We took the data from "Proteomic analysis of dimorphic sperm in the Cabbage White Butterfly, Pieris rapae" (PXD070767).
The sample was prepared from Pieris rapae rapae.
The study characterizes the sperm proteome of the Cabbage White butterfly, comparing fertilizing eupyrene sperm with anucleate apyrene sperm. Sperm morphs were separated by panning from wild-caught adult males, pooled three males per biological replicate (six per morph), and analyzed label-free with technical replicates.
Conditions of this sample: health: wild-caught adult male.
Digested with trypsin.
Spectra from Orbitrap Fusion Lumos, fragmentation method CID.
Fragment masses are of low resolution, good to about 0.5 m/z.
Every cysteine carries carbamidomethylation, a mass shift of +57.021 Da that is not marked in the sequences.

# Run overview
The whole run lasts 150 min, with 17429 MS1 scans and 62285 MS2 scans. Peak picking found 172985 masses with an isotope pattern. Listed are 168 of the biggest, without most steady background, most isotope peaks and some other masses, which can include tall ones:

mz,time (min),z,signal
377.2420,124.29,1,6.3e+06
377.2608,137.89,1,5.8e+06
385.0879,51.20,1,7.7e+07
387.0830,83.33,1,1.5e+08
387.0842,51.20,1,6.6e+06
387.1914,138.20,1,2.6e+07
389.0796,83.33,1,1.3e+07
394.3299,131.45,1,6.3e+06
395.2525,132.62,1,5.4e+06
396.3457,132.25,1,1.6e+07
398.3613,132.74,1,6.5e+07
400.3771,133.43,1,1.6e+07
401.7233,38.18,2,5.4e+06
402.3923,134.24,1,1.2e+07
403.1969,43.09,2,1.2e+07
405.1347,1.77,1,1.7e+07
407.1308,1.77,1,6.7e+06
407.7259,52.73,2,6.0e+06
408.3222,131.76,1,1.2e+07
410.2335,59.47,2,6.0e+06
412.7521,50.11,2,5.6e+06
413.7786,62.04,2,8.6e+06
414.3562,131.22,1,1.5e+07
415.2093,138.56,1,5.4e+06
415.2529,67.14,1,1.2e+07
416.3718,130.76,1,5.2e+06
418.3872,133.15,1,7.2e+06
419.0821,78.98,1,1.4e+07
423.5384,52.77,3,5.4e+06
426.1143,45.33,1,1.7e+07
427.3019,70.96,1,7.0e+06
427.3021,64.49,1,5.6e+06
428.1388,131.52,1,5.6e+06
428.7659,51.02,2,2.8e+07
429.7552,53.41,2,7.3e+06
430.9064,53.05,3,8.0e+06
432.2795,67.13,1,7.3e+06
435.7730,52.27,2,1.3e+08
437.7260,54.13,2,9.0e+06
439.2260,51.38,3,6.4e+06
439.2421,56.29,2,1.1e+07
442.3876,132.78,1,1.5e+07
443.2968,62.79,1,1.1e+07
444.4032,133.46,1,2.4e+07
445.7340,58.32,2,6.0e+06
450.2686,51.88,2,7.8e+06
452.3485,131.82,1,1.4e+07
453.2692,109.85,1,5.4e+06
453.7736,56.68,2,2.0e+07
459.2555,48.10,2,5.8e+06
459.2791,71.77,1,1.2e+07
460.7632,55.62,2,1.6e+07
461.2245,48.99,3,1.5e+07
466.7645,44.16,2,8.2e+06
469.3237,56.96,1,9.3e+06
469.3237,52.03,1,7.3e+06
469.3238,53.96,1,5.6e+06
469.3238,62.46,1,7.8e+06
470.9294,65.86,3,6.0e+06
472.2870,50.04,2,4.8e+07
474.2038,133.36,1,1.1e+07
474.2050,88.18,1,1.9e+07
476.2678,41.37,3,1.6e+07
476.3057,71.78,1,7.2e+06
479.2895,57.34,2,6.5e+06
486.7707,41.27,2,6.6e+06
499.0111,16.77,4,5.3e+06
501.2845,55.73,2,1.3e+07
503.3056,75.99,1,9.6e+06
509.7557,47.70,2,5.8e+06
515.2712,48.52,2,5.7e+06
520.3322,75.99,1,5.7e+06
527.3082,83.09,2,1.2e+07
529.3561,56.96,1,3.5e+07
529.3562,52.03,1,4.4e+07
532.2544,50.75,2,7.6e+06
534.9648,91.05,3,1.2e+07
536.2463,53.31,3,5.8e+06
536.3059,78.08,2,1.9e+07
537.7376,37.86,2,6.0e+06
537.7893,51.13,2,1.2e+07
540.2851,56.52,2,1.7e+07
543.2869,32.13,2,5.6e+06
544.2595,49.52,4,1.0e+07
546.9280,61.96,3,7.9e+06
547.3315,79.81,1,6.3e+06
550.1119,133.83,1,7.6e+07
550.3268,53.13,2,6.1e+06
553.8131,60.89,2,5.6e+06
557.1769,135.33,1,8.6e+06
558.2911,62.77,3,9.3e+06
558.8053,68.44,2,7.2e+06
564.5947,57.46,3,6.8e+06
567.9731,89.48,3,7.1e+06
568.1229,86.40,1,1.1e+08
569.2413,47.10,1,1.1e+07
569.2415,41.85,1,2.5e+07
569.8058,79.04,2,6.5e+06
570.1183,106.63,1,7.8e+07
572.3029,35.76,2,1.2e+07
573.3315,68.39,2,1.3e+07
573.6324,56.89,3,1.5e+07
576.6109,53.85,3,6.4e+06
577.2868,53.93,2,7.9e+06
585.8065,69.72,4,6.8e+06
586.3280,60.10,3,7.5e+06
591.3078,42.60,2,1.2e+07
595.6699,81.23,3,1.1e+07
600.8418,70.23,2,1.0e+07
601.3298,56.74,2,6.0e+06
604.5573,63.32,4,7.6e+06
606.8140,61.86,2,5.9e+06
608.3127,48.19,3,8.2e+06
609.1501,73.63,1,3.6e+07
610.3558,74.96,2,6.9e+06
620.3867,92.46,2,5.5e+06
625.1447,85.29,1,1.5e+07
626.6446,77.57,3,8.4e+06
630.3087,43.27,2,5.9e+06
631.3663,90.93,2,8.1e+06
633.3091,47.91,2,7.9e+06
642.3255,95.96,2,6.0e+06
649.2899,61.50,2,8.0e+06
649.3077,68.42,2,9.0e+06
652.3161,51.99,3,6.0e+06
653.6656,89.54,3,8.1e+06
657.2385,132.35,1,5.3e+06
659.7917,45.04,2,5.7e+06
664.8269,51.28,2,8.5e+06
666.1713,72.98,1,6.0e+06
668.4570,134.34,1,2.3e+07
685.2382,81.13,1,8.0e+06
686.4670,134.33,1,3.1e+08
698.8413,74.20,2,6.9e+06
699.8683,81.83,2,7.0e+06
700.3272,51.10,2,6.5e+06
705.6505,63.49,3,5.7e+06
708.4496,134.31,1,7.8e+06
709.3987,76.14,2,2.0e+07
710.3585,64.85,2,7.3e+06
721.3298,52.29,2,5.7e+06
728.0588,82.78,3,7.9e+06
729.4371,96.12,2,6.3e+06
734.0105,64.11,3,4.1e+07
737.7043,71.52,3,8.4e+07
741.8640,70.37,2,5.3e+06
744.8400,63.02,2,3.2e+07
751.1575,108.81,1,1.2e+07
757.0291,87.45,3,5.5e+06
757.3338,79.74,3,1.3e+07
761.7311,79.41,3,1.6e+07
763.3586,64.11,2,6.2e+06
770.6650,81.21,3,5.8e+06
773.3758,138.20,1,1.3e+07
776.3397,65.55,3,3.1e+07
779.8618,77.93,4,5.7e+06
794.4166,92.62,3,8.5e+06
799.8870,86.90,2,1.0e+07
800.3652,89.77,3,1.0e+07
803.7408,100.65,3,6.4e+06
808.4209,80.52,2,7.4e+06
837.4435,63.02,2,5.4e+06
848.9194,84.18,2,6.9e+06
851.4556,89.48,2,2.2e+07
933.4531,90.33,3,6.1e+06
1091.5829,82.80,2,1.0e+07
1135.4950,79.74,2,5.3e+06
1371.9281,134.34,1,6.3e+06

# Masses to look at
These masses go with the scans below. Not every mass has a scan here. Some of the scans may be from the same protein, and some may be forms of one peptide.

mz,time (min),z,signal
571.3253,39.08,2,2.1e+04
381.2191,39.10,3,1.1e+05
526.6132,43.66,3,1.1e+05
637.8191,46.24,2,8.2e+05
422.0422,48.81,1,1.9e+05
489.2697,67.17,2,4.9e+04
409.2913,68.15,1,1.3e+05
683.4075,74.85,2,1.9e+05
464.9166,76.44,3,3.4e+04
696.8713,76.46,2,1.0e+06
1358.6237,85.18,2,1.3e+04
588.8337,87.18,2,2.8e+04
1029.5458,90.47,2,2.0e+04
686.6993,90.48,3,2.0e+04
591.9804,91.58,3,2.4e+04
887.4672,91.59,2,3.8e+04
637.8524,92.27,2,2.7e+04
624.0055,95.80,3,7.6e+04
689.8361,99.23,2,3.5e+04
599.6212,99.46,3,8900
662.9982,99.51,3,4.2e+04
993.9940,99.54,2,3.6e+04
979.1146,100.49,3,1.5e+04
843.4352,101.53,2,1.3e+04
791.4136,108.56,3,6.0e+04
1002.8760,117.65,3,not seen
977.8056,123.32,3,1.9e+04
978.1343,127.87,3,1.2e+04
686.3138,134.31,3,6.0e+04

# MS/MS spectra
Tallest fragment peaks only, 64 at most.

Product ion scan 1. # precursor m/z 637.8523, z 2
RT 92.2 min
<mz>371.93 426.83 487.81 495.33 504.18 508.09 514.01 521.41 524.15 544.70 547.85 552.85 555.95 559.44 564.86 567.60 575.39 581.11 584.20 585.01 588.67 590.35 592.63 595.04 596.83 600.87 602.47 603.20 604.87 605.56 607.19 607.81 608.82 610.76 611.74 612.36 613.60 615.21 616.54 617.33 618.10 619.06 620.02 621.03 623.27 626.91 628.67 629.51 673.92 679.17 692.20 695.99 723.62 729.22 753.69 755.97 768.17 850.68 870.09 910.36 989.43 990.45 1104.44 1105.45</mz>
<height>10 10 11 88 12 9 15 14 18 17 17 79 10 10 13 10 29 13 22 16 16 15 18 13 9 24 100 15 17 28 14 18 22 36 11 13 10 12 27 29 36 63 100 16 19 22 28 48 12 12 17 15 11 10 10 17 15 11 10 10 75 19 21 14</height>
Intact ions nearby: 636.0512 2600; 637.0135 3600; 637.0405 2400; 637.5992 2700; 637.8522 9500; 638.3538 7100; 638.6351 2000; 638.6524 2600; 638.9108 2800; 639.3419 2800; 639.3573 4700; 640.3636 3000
ID: GIDPLSLDVFAK
Posterior probability: 90%
Next best: none
Protein: T-complex protein 1 subunit zeta (PIBRA_LOCUS4928, A0A9P0TFW3, Pieris brassicae)
Interpreted peaks: 495.33 y(9)++ | 552.85 y(10)++ | 910.36 b(9) | 989.43 y(9) | 990.45 y(9) isotope | 1104.44 y(10) | 1105.45 y(10) isotope

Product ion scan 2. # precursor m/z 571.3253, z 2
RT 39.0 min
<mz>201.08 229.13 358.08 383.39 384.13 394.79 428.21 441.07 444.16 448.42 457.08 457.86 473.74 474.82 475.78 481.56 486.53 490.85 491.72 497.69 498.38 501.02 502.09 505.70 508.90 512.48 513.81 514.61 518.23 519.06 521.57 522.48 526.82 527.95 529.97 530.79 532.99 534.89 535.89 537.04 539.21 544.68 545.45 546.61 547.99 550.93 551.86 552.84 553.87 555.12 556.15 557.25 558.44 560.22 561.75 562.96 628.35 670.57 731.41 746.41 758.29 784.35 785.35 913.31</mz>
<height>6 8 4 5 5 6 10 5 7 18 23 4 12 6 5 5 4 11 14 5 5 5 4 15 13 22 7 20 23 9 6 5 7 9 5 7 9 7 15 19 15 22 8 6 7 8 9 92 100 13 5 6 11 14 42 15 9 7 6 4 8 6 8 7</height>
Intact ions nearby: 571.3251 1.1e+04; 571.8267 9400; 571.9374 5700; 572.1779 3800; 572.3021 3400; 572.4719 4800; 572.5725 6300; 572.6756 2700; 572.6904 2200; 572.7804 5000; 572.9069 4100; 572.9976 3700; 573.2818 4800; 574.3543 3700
ID: VEEVKEPALK
Posterior probability: 90%
Next best: none
Protein: Uncharacterized protein (PMACD_LOCUS13961, A0A821X122, Pieris macdunnoughi)
Interpreted peaks: 201.08 a(2) | 229.13 b(2) | 358.08 b(3) | 428.21 y(4) | 457.08 b(4) | 784.35 y(7)

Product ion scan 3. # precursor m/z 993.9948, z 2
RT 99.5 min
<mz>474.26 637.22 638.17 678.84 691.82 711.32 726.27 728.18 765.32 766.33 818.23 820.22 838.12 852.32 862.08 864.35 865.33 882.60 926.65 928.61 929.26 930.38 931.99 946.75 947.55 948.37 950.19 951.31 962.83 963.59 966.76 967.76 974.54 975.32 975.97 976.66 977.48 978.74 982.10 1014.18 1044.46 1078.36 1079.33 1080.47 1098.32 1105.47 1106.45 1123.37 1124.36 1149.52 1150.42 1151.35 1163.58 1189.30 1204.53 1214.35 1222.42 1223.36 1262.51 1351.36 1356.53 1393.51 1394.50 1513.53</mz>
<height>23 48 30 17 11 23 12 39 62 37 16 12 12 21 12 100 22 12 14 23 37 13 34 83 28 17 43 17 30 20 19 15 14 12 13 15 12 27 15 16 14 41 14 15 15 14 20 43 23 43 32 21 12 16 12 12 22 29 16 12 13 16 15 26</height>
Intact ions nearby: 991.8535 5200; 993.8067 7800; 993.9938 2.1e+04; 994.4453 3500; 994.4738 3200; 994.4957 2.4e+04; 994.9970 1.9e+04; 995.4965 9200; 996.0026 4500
ID: IYTSEMIADVVQYGLER
Posterior probability: 99%
Next best: none
Protein: a variant or close relative of Beta-hexosaminidase (PIBRA_LOCUS13295, A0A9P0XKF9, Pieris brassicae)
Interpreted peaks: 474.26 y(4) | 637.22 y(5) | 765.32 y(6) | 766.33 y(6) isotope | 820.22 b(7)-H2O | 838.12 b(7) | 864.35 y(7) | 865.33 y(7) isotope | 1078.36 y(9) | 1079.33 y(9) isotope | 1105.47 b(10)-H2O | 1123.37 b(10) | 1124.36 b(10) isotope | 1149.52 y(10) | 1150.42 y(10) isotope | 1204.53 b(11)-H2O | 1222.42 b(11) | 1262.51 y(11) | 1393.51 y(12) | 1394.50 y(12) isotope | 1513.53 b(13)

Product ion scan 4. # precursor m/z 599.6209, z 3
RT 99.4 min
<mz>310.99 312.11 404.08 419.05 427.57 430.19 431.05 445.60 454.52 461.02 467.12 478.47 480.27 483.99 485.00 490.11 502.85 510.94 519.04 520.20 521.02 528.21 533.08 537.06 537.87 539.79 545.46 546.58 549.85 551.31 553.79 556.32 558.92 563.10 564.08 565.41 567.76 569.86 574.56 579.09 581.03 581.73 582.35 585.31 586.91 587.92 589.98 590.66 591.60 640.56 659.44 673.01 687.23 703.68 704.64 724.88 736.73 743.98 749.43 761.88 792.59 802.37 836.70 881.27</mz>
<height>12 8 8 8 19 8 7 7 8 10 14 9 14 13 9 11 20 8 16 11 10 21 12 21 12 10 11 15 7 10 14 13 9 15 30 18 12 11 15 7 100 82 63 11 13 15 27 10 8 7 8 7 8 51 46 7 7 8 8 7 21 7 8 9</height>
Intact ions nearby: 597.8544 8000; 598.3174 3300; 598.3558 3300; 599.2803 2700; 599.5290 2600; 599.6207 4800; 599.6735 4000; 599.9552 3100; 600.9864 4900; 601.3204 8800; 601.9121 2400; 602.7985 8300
ID: LVVIDFMATWCGPCK
Posterior probability: 90%
Next best: none
Protein: Thioredoxin (PIBRA_LOCUS13207, A0A9P0TT39, Pieris brassicae)
Interpreted peaks: 404.08 y(3) | 490.11 y(8)++ | 659.44 a(6)

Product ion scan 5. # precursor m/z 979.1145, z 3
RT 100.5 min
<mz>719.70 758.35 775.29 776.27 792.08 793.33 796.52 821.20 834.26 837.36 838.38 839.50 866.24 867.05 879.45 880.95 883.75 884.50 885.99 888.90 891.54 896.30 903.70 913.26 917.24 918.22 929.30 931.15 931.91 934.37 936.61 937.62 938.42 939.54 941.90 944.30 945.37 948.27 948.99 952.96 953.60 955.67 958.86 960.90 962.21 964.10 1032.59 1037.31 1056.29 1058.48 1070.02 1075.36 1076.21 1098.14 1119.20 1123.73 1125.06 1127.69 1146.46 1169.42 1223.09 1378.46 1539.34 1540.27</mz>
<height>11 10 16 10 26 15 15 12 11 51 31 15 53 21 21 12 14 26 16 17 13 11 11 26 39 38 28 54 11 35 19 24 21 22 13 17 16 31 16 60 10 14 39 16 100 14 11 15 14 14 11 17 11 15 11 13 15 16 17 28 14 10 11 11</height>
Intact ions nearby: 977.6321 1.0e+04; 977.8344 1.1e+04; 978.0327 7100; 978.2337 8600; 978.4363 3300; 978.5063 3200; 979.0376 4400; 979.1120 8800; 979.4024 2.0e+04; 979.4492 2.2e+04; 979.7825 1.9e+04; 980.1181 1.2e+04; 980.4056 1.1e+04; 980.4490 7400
ID: VDVDECEDIATEYNINSMPTFVFVK
Posterior probability: 90%
Next best: none
Protein: Thioredoxin (PIBRA_LOCUS13207, A0A9P0TT39, Pieris brassicae)
Interpreted peaks: 837.36 y(7) | 838.38 y(7) isotope | 883.75 b(15)++ | 931.15 y(16)++ | 944.30 b(8)-H2O | 962.21 b(8) | 1075.36 b(9) | 1076.21 b(9) isotope | 1146.46 b(10) | 1169.42 y(10)

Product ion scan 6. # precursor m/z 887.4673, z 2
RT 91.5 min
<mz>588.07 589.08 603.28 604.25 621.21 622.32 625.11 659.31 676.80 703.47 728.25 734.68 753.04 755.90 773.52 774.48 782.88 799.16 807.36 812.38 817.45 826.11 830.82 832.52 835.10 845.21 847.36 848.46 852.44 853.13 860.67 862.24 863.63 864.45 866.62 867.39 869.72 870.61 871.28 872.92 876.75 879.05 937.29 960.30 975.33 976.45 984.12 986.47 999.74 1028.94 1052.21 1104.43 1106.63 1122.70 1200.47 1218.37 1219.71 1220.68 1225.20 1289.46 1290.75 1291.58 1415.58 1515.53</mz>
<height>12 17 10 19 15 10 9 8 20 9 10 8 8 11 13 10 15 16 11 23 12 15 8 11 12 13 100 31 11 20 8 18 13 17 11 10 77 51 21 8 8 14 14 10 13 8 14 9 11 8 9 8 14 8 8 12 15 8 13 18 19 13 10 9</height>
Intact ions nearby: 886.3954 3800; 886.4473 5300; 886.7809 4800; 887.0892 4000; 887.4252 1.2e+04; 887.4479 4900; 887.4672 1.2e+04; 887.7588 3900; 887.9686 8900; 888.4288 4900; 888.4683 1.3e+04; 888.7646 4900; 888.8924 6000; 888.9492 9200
ID: LEEIANEMADSLVVLK
Posterior probability: 90%
Next best: none
Protein: Thioredoxin (PIBRA_LOCUS13207, A0A9P0TT39, Pieris brassicae)
Interpreted peaks: 773.52 y(7) | 799.16 b(7) | 830.82 y(15)++ | 975.33 y(9) | 976.45 y(9) isotope | 1104.43 y(10) | 1200.47 y(11)-H2O | 1218.37 y(11) | 1289.46 y(12) | 1415.58 b(13)

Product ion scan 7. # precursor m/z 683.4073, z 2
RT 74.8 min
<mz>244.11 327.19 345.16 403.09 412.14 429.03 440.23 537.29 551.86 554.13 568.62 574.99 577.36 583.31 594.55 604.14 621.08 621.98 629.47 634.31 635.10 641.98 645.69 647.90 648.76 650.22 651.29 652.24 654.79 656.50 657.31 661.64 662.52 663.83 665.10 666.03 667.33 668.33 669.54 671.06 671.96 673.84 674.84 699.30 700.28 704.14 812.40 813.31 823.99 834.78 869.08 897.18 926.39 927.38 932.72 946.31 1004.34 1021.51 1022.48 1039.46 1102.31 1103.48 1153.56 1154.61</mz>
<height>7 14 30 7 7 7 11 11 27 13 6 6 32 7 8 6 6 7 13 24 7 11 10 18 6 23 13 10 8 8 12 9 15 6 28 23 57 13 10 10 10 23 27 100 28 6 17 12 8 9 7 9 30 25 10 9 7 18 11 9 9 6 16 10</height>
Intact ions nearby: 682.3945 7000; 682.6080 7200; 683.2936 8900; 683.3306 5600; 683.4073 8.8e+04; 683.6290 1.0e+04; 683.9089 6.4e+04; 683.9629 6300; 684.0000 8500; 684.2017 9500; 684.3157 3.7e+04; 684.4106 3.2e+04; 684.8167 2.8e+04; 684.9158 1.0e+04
ID: LVNLNIPSGITPK
Posterior probability: 99%
Next best: none
Protein: Beta-hexosaminidase (PIBRA_LOCUS13295, A0A9P0XKF9, Pieris brassicae)
Interpreted peaks: 244.11 y(2) | 327.19 b(3) | 345.16 y(3) | 412.14 a(4) | 440.23 b(4) | 537.29 b(5)-NH3 | 554.13 b(5) | 577.36 y(11)++ | 650.22 b(6)-NH3 | 667.33 b(6) | 668.33 b(6) isotope | 699.30 y(7) | 700.28 y(7) isotope | 812.40 y(8) | 926.39 y(9) | 1021.51 b(10) | 1039.46 y(10) | 1153.56 y(11) | 1154.61 y(11) isotope

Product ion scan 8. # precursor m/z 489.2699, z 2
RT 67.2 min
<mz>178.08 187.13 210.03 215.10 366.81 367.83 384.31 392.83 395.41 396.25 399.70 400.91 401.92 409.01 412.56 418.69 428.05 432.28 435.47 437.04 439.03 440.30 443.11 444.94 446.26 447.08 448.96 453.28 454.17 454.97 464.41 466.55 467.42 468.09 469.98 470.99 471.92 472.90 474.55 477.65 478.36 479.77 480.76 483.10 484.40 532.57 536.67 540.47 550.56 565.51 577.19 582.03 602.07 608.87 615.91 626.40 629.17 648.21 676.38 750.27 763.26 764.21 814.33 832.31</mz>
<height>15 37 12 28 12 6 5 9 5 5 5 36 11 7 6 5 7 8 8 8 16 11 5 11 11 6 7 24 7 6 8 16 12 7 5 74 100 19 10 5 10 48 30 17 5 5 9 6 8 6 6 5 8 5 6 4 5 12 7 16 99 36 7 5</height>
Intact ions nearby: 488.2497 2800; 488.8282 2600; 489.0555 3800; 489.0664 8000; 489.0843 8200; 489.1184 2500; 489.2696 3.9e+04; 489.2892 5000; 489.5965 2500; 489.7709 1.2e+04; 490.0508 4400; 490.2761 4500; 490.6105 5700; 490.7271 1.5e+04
ID: TLDAMSLVK
Posterior probability: 60%
Next best: none
Protein: Beta-hexosaminidase (PIBRA_LOCUS13295, A0A9P0XKF9, Pieris brassicae), if the peptide is right
Interpreted peaks: 187.13 a(2) | 215.10 b(2) | 400.91 b(4) | 401.92 b(4) isotope | 446.26 y(4) | 479.77 precursor-H2O++ | 577.19 y(5) | 648.21 y(6) | 763.26 y(7) | 764.21 y(7) isotope

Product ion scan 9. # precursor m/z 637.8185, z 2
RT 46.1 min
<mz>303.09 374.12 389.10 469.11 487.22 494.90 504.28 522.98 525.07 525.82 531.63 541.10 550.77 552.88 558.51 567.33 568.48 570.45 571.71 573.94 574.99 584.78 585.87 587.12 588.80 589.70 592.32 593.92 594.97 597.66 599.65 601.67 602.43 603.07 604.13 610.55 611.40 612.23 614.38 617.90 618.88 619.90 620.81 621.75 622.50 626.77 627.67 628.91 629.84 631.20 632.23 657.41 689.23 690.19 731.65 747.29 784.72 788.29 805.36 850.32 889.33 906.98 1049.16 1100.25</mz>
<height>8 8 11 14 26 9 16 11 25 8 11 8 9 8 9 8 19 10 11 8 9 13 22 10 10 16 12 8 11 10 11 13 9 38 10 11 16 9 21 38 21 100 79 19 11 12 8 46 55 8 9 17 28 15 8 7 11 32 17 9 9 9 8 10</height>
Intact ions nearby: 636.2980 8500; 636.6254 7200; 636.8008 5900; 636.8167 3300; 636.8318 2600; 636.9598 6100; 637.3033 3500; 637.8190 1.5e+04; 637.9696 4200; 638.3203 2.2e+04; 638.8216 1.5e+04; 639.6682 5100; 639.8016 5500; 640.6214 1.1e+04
ID: SSAAGIVADEAQR
Posterior probability: 99%
Next best: none
Protein: Uncharacterized protein (PMACD_LOCUS13961, A0A821X122, Pieris macdunnoughi)
Interpreted peaks: 303.09 y(2) | 469.11 b(6)-H2O | 487.22 b(6) | 550.77 y(11)++ | 617.90 y(5) | 618.88 y(5) isotope | 628.91 precursor-H2O++ | 657.41 b(8) | 689.23 y(6) | 690.19 y(6) isotope | 788.29 y(7) | 1100.25 b(12) or y(11)

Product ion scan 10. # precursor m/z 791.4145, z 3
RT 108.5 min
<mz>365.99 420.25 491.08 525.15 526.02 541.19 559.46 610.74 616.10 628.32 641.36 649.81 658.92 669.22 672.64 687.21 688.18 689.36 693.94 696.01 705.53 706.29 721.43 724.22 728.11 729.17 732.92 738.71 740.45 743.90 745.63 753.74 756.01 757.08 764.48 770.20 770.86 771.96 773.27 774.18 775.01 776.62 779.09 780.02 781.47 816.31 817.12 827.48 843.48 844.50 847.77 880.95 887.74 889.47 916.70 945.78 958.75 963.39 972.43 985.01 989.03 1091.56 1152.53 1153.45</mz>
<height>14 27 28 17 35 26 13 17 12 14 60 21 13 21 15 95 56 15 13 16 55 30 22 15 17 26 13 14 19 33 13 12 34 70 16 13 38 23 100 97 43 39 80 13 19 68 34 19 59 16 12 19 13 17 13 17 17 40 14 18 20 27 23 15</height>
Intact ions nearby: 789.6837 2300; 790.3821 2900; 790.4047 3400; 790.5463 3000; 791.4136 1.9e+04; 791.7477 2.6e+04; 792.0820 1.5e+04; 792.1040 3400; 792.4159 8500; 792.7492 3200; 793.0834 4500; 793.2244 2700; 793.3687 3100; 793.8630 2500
ID: DLAQIIKQEIEQFEPVAGSEK
Posterior probability: 90%
Next best: none
Protein: RIIa domain-containing protein (PIBRA_LOCUS3817, A0A9P0T565, Pieris brassicae)
Interpreted peaks: 420.25 y(4) | 491.08 y(5) | 541.19 b(5) | 610.74 y(11)++ | 641.36 b(11)++ | 669.22 y(7)-H2O | 687.21 y(7) | 705.53 b(12)++ | 779.09 b(13)++ | 816.31 y(8) | 817.12 y(8) isotope | 843.48 b(14)++ | 916.70 y(16)++ | 963.39 y(9) | 1091.56 y(10) | 1152.53 b(10) | 1153.45 b(10) isotope

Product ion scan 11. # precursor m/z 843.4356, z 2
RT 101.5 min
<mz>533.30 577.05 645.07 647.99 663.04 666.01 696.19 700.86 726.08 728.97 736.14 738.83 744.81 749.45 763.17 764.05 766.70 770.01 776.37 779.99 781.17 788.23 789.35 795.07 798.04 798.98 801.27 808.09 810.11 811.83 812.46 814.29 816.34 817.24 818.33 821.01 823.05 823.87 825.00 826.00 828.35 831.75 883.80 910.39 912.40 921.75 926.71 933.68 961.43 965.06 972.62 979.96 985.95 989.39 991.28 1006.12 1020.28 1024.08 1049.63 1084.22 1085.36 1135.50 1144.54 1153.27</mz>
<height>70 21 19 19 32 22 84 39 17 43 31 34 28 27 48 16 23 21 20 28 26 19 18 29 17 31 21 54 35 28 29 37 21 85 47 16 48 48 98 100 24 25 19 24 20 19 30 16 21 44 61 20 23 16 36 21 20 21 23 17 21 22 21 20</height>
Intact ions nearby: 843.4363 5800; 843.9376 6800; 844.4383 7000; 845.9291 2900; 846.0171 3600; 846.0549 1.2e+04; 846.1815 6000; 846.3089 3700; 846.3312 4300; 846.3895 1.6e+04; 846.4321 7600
ID: unidentified

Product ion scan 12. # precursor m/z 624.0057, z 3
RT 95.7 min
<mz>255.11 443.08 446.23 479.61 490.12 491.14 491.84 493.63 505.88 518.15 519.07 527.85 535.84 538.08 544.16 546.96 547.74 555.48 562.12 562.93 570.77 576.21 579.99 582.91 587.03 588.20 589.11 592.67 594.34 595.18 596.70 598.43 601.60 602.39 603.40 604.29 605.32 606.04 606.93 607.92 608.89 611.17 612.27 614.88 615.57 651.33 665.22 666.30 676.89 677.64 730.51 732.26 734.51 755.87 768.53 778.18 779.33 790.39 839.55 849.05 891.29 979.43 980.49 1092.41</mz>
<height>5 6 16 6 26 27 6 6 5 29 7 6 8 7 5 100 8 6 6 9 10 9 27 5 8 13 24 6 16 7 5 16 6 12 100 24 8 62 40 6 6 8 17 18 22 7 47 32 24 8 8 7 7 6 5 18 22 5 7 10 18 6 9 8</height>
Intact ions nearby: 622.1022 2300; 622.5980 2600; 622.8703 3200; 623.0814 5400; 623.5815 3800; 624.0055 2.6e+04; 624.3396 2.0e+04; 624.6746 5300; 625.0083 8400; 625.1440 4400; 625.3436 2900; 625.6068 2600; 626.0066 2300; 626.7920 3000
ID: HGLETLSQLILFDDIR
Posterior probability: 90%
Next best: none
Protein: Beta-hexosaminidase (PIBRA_LOCUS13295, A0A9P0XKF9, Pieris brassicae)
Interpreted peaks: 446.23 y(7)++ | 490.12 b(9)++ | 518.15 y(4) | 519.07 y(4) isotope | 538.08 b(5) | 546.96 b(10)++ | 594.34 b(11)-H2O++ | 603.40 b(11)++ | 651.33 b(6) | 665.22 y(5) | 676.89 b(12)++ | 734.51 b(13)++ | 778.18 y(6) | 891.29 y(7) | 979.43 b(9) | 1092.41 b(10)

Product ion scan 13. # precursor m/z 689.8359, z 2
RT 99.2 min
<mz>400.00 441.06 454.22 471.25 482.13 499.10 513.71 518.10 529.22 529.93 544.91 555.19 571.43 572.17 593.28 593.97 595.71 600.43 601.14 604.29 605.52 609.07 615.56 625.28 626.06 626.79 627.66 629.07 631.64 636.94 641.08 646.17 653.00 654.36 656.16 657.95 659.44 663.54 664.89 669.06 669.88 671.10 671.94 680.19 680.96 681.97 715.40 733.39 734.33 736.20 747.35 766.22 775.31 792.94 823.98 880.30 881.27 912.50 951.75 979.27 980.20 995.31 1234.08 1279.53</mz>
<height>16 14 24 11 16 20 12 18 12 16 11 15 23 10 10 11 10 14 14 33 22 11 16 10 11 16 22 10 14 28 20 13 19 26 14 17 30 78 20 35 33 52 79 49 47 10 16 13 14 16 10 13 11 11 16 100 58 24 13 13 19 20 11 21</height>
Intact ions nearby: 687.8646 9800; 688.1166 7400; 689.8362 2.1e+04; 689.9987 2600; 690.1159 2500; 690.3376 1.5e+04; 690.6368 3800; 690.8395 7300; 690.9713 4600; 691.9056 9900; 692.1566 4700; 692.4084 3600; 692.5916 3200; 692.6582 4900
ID: VGENVFEYFFK
Posterior probability: 99%
Next best: none
Protein: Uncharacterized protein (PMACD_LOCUS5127, A0A821QN58, Pieris macdunnoughi)
Interpreted peaks: 400.00 b(4) | 441.06 y(3) | 482.13 b(5)-NH3 | 499.10 b(5) | 604.29 y(4) | 646.17 b(6) | 733.39 y(5) | 775.31 b(7) | 880.30 y(6) | 881.27 y(6) isotope | 979.27 y(7) | 1279.53 y(10)

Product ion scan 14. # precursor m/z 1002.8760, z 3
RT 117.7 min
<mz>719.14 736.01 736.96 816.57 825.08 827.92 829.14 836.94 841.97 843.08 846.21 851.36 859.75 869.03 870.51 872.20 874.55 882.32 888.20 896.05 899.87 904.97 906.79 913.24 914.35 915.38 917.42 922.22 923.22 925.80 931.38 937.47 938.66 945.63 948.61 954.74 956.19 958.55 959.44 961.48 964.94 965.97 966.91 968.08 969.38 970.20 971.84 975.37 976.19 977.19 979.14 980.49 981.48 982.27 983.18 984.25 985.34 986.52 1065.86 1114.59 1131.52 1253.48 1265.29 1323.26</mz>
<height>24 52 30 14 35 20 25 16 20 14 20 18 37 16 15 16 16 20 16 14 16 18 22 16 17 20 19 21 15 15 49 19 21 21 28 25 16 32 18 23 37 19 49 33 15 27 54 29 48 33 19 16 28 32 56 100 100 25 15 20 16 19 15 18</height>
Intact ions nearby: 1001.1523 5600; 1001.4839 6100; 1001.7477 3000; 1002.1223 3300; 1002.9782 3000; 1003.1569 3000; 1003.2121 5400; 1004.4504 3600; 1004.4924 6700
ID: STTIVGLTDEYINLEILSLNNAGLTTLK
Posterior probability: 60%
Next best: none
Protein: U2A'/phosphoprotein 32 family A C-terminal domain-containing protein (PIBRA_LOCUS11556, A0A9P0TNJ8, Pieris brassicae), if the peptide is right
Interpreted peaks: 914.35 y(17)++ or y(9)-NH3 | 931.38 y(9) | 938.66 b(17)++ | 982.27 b(18)++ | 1131.52 y(11) | 1253.48 y(23)++

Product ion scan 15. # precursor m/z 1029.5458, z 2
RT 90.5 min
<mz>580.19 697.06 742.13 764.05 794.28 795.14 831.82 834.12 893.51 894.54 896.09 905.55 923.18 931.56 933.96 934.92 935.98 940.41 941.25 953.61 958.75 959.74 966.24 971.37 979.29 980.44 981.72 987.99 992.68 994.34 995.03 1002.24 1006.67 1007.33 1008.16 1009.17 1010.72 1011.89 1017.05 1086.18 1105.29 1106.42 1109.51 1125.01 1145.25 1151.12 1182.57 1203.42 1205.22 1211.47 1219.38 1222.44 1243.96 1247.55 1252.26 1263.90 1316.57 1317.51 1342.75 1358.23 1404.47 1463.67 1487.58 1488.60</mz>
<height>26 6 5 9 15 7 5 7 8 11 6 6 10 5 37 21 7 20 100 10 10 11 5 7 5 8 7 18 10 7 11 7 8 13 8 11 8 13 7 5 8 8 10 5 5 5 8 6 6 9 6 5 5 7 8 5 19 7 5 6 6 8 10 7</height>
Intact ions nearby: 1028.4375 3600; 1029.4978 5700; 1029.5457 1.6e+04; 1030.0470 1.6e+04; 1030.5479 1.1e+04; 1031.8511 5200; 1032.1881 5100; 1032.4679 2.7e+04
ID: LTINEGNPINVVTIEEFR
Posterior probability: 90%
Next best: none
Protein: EF-hand domain-containing protein (PMACD_LOCUS13863, A0A821WU71, Pieris macdunnoughi)
Interpreted peaks: 580.19 y(4) | 742.13 b(7) | 794.28 y(6) | 795.14 y(6) isotope | 893.51 y(7) | 1247.55 b(12)-NH3 | 1316.57 y(11) | 1317.51 y(11) isotope | 1487.58 y(13) | 1488.60 y(13) isotope

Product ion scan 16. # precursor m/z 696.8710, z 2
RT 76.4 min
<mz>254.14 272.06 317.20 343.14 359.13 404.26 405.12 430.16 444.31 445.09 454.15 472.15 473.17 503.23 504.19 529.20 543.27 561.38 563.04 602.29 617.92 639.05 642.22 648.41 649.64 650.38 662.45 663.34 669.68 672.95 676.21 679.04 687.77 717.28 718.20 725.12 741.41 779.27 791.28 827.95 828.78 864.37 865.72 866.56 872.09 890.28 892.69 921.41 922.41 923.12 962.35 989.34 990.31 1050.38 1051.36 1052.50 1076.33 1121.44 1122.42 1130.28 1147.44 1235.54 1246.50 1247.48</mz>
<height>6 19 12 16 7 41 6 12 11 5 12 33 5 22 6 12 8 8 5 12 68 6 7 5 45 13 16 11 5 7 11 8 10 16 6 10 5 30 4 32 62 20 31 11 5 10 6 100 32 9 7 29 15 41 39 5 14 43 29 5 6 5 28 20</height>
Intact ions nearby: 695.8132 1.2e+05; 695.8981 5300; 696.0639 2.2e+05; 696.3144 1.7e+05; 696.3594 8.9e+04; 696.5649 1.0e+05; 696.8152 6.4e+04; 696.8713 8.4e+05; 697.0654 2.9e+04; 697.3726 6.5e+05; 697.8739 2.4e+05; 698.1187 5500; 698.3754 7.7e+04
ID: SAIAEGFDVVSAVK
Posterior probability: 99%
Next best: none
Protein: Uncharacterized protein (PMACD_LOCUS13961, A0A821X122, Pieris macdunnoughi)
Interpreted peaks: 254.14 b(3)-H2O | 272.06 b(3) | 317.20 y(3) | 343.14 b(4) | 359.13 y(7)++ | 404.26 y(4) | 405.12 y(4) isotope | 454.15 b(5)-H2O | 472.15 b(5) | 473.17 b(5) isotope | 503.23 y(5) | 504.19 y(5) isotope | 529.20 b(6) | 561.38 y(11)++ | 602.29 y(6) | 617.92 y(12)++ | 676.21 b(7) | 687.77 precursor-H2O++ | 717.28 y(7) | 718.20 y(7) isotope | 791.28 b(8) | 864.37 y(8) | 890.28 b(9) | 921.41 y(9) | 922.41 y(9) isotope | 989.34 b(10) | 990.31 b(10) isotope | 1050.38 y(10) | 1076.33 b(11) | 1121.44 y(11) | 1122.42 y(11) isotope | 1147.44 b(12) | 1246.50 b(13) | 1247.48 b(13) isotope

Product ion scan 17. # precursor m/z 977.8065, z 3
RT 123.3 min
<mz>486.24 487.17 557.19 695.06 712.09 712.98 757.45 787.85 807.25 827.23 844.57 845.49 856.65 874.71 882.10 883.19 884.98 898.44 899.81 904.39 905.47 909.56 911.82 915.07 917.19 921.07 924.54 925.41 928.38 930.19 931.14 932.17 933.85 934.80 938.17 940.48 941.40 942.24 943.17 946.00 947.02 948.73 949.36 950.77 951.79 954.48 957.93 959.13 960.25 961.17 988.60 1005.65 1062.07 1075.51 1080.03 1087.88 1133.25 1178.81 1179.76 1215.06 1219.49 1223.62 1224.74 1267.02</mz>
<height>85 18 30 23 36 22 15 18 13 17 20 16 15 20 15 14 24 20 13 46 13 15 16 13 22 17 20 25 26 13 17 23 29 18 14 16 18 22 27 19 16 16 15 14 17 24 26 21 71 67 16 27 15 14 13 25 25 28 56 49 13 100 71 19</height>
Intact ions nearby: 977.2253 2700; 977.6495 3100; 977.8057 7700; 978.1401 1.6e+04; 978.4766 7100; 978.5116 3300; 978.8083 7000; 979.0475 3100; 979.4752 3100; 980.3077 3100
ID: DANVSGNGNVFYNNFVDSLFSLAPELK
Posterior probability: 90%
Next best: none
Protein: EF-hand domain-containing protein (PMACD_LOCUS13863, A0A821WU71, Pieris macdunnoughi)
Interpreted peaks: 486.24 y(4) | 557.19 y(5) | 757.45 y(7) | 807.25 b(15)++ | 904.39 y(8) | 905.47 y(8) isotope | 928.38 b(10) | 957.93 b(18)++ | 1075.51 b(11) | 1087.88 b(20)++ | 1219.49 y(11)

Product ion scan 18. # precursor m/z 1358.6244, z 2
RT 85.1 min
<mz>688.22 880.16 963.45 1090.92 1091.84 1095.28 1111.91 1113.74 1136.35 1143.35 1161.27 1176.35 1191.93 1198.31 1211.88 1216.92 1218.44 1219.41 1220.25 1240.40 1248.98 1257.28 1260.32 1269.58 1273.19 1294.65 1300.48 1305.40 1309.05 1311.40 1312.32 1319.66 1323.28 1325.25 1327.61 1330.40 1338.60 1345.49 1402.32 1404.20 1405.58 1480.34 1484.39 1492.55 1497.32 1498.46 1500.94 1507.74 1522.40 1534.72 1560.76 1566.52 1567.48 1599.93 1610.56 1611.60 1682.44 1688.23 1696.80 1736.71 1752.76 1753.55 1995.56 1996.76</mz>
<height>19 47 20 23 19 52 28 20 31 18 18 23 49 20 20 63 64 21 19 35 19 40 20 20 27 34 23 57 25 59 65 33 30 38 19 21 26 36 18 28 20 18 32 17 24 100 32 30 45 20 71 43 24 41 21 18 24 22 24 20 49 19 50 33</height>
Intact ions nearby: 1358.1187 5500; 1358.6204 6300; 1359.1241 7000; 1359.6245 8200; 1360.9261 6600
ID: YSDQILGGEAALWSEQSDSSTLDSR selected as M+1
Posterior probability: 85%
Next best: none
Protein: Beta-hexosaminidase (PIBRA_LOCUS13295, A0A9P0XKF9, Pieris brassicae)
Interpreted peaks: 880.16 y(8) | 963.45 b(9) | 1095.28 y(10) | 1218.44 b(12) | 1219.41 b(12) isotope | 1311.40 y(12) | 1497.32 y(13) | 1610.56 y(14) | 1611.60 y(14) isotope | 1752.76 y(16) | 1995.56 y(19)

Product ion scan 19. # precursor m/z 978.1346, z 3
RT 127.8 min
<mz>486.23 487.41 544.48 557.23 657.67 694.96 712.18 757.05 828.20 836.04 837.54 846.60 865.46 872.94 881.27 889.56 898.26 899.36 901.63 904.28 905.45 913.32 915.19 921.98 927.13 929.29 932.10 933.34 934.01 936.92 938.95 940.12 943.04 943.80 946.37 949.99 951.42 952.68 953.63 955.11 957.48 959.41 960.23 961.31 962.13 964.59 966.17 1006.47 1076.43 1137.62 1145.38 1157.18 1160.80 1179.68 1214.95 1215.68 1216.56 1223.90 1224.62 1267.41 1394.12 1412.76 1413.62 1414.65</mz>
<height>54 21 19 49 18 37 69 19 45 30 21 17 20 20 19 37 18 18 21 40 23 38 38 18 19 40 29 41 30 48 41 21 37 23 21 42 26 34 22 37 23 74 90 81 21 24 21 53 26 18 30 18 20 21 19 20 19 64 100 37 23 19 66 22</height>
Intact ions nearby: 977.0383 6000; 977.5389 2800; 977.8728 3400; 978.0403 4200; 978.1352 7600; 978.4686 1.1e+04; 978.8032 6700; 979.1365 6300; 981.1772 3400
ID: DANVSGN(deam)GNVFYNNFVDSLFSLAPELK
Posterior probability: 45%
Next best: DAN(deam)VSGNGNVFYNNFVDSLFSLAPELK - 20%
Positional isomers that this scan does not fully resolve.
Protein: EF-hand domain-containing protein (PMACD_LOCUS13863, A0A821WU71, Pieris macdunnoughi), if the peptide is right
Interpreted peaks, assuming the first: 486.23 y(4) | 487.41 y(4) isotope | 557.23 y(5) | 904.28 y(8) | 905.45 y(8) isotope | 915.19 b(17)++ | 929.29 b(10) or y(16)++ | 1076.43 b(11) | 1137.62 y(20)++ | 1179.68 b(22)-H2O++ | 1223.90 b(23)++ or y(22)++ | 1267.41 y(23)++ | 1394.12 b(26)++

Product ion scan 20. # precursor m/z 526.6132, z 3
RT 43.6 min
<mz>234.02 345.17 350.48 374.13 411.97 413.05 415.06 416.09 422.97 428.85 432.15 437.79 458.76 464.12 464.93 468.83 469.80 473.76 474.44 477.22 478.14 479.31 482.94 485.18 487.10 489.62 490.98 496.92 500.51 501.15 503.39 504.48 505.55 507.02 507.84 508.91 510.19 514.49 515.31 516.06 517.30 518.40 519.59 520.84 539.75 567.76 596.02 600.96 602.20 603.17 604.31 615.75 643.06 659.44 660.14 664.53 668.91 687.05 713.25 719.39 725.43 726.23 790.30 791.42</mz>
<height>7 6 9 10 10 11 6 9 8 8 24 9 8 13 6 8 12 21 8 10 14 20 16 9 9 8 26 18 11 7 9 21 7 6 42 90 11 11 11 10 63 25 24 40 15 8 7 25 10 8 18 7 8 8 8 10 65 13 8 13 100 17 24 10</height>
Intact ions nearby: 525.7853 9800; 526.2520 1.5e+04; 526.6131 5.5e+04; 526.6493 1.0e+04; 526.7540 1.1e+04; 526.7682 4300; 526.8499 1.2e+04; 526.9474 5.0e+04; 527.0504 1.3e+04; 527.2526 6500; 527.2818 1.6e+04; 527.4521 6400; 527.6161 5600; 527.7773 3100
ID: KLEEFSGANADKLR
Posterior probability: 99%
Next best: none
Protein: Thioredoxin (PIBRA_LOCUS13207, A0A9P0TT39, Pieris brassicae)
Interpreted peaks: 422.97 y(8)++ or b(8)-H2O++ | 520.84 precursor-H2O+++ | 539.75 y(10)++ | 604.31 y(11)++ | 668.91 y(12)++ | 725.43 y(13)++

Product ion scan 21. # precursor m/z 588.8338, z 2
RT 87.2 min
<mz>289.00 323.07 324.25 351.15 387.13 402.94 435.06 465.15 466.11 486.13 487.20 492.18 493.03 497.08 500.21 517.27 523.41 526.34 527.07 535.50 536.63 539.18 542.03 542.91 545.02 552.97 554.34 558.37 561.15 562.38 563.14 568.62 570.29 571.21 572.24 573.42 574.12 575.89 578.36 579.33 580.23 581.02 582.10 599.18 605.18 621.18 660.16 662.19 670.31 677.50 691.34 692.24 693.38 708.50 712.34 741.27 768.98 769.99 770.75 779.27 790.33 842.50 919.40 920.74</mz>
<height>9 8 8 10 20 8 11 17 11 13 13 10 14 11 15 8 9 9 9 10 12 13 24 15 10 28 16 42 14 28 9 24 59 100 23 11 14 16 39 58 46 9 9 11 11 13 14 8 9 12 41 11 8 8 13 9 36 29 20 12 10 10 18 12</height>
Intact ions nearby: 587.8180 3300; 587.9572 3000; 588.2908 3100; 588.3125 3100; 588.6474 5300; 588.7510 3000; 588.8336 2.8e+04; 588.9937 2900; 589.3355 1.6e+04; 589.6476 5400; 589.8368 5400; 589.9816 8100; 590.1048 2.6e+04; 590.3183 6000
ID: SGLEVLLNGFK
Posterior probability: 99%
Next best: none
Protein: Uncharacterized protein (PMACD_LOCUS5127, A0A821QN58, Pieris macdunnoughi)
Interpreted peaks: 351.15 y(3) | 387.13 b(4) | 465.15 y(4) | 486.13 b(5) | 517.27 y(9)++ | 578.36 y(5) | 599.18 b(6) | 691.34 y(6) | 692.24 y(6) isotope | 712.34 b(7) | 790.33 y(7) | 919.40 y(8)

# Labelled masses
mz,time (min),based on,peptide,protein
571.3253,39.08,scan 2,VEEVKEPALK,Uncharacterized protein (A0A821X122)
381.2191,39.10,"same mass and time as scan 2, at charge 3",VEEVKEPALK,Uncharacterized protein (A0A821X122)
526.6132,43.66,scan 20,KLEEFSGANADKLR,Thioredoxin (A0A9P0TT39)
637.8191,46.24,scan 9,SSAAGIVADEAQR,Uncharacterized protein (A0A821X122)
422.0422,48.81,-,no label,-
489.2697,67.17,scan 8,TLDAMSLVK (uncertain),"Beta-hexosaminidase (A0A9P0XKF9), if the peptide is right"
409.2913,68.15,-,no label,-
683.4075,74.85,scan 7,LVNLNIPSGITPK,Beta-hexosaminidase (A0A9P0XKF9)
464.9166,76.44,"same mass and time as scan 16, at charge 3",SAIAEGFDVVSAVK,Uncharacterized protein (A0A821X122)
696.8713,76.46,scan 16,SAIAEGFDVVSAVK,Uncharacterized protein (A0A821X122)
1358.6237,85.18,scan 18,YSDQILGGEAALWSEQSDSSTLDSR selected as M+1,Beta-hexosaminidase (A0A9P0XKF9)
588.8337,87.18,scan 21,SGLEVLLNGFK,Uncharacterized protein (A0A821QN58)
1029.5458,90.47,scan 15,LTINEGNPINVVTIEEFR,EF-hand domain-containing protein (A0A821WU71)
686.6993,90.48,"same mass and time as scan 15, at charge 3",LTINEGNPINVVTIEEFR,EF-hand domain-containing protein (A0A821WU71)
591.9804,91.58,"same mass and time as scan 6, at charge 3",LEEIANEMADSLVVLK,Thioredoxin (A0A9P0TT39)
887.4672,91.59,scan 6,LEEIANEMADSLVVLK,Thioredoxin (A0A9P0TT39)
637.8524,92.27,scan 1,GIDPLSLDVFAK,T-complex protein 1 subunit zeta (A0A9P0TFW3)
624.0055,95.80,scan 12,HGLETLSQLILFDDIR,Beta-hexosaminidase (A0A9P0XKF9)
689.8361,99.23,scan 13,VGENVFEYFFK,Uncharacterized protein (A0A821QN58)
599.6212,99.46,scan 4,LVVIDFMATWCGPCK,Thioredoxin (A0A9P0TT39)
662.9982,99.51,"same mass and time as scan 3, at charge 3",IYTSEMIADVVQYGLER,a variant or close relative of Beta-hexosaminidase (A0A9P0XKF9)
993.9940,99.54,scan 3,IYTSEMIADVVQYGLER,a variant or close relative of Beta-hexosaminidase (A0A9P0XKF9)
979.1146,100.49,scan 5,VDVDECEDIATEYNINSMPTFVFVK,Thioredoxin (A0A9P0TT39)
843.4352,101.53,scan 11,no label,-
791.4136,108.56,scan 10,DLAQIIKQEIEQFEPVAGSEK,RIIa domain-containing protein (A0A9P0T565)
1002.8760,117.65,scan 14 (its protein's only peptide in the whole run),STTIVGLTDEYINLEILSLNNAGLTTLK (uncertain),"U2A'/phosphoprotein 32 family A C-terminal domain-containing protein (A0A9P0TNJ8), if the peptide is right (rests on one peptide)"
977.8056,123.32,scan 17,DANVSGNGNVFYNNFVDSLFSLAPELK,EF-hand domain-containing protein (A0A821WU71)
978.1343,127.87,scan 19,DANVSGN(deam)GNVFYNNFVDSLFSLAPELK (only a guess),"EF-hand domain-containing protein (A0A821WU71), if the peptide is right"
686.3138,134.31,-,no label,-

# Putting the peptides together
- Scans 2, 9 and 16: 3 peptides of Uncharacterized protein (PMACD_LOCUS13961, A0A821X122, Pieris macdunnoughi). These scans cover residues 154-177 and 257-269 of its 397 residues.
- Scans 3, 7, 12 and 18: 4 peptides of Beta-hexosaminidase (PIBRA_LOCUS13295, A0A9P0XKF9, Pieris brassicae) or of its close relatives. Scan 8 may belong here too.
- Scans 4, 5, 6 and 20: 4 peptides of Thioredoxin (PIBRA_LOCUS13207, A0A9P0TT39, Pieris brassicae). These scans cover residues 22-36, 42-82 and 86-99 of its 106 residues.
- Scans 13 and 21: 2 peptides of Uncharacterized protein (PMACD_LOCUS5127, A0A821QN58, Pieris macdunnoughi). These scans cover residues 35-45 and 105-115 of its 170 residues.
- Scans 15 and 17: 2 peptides of EF-hand domain-containing protein (PMACD_LOCUS13863, A0A821WU71, Pieris macdunnoughi). These scans cover residues 36-53 and 153-179 of its 242 residues. Scan 19 may belong here too.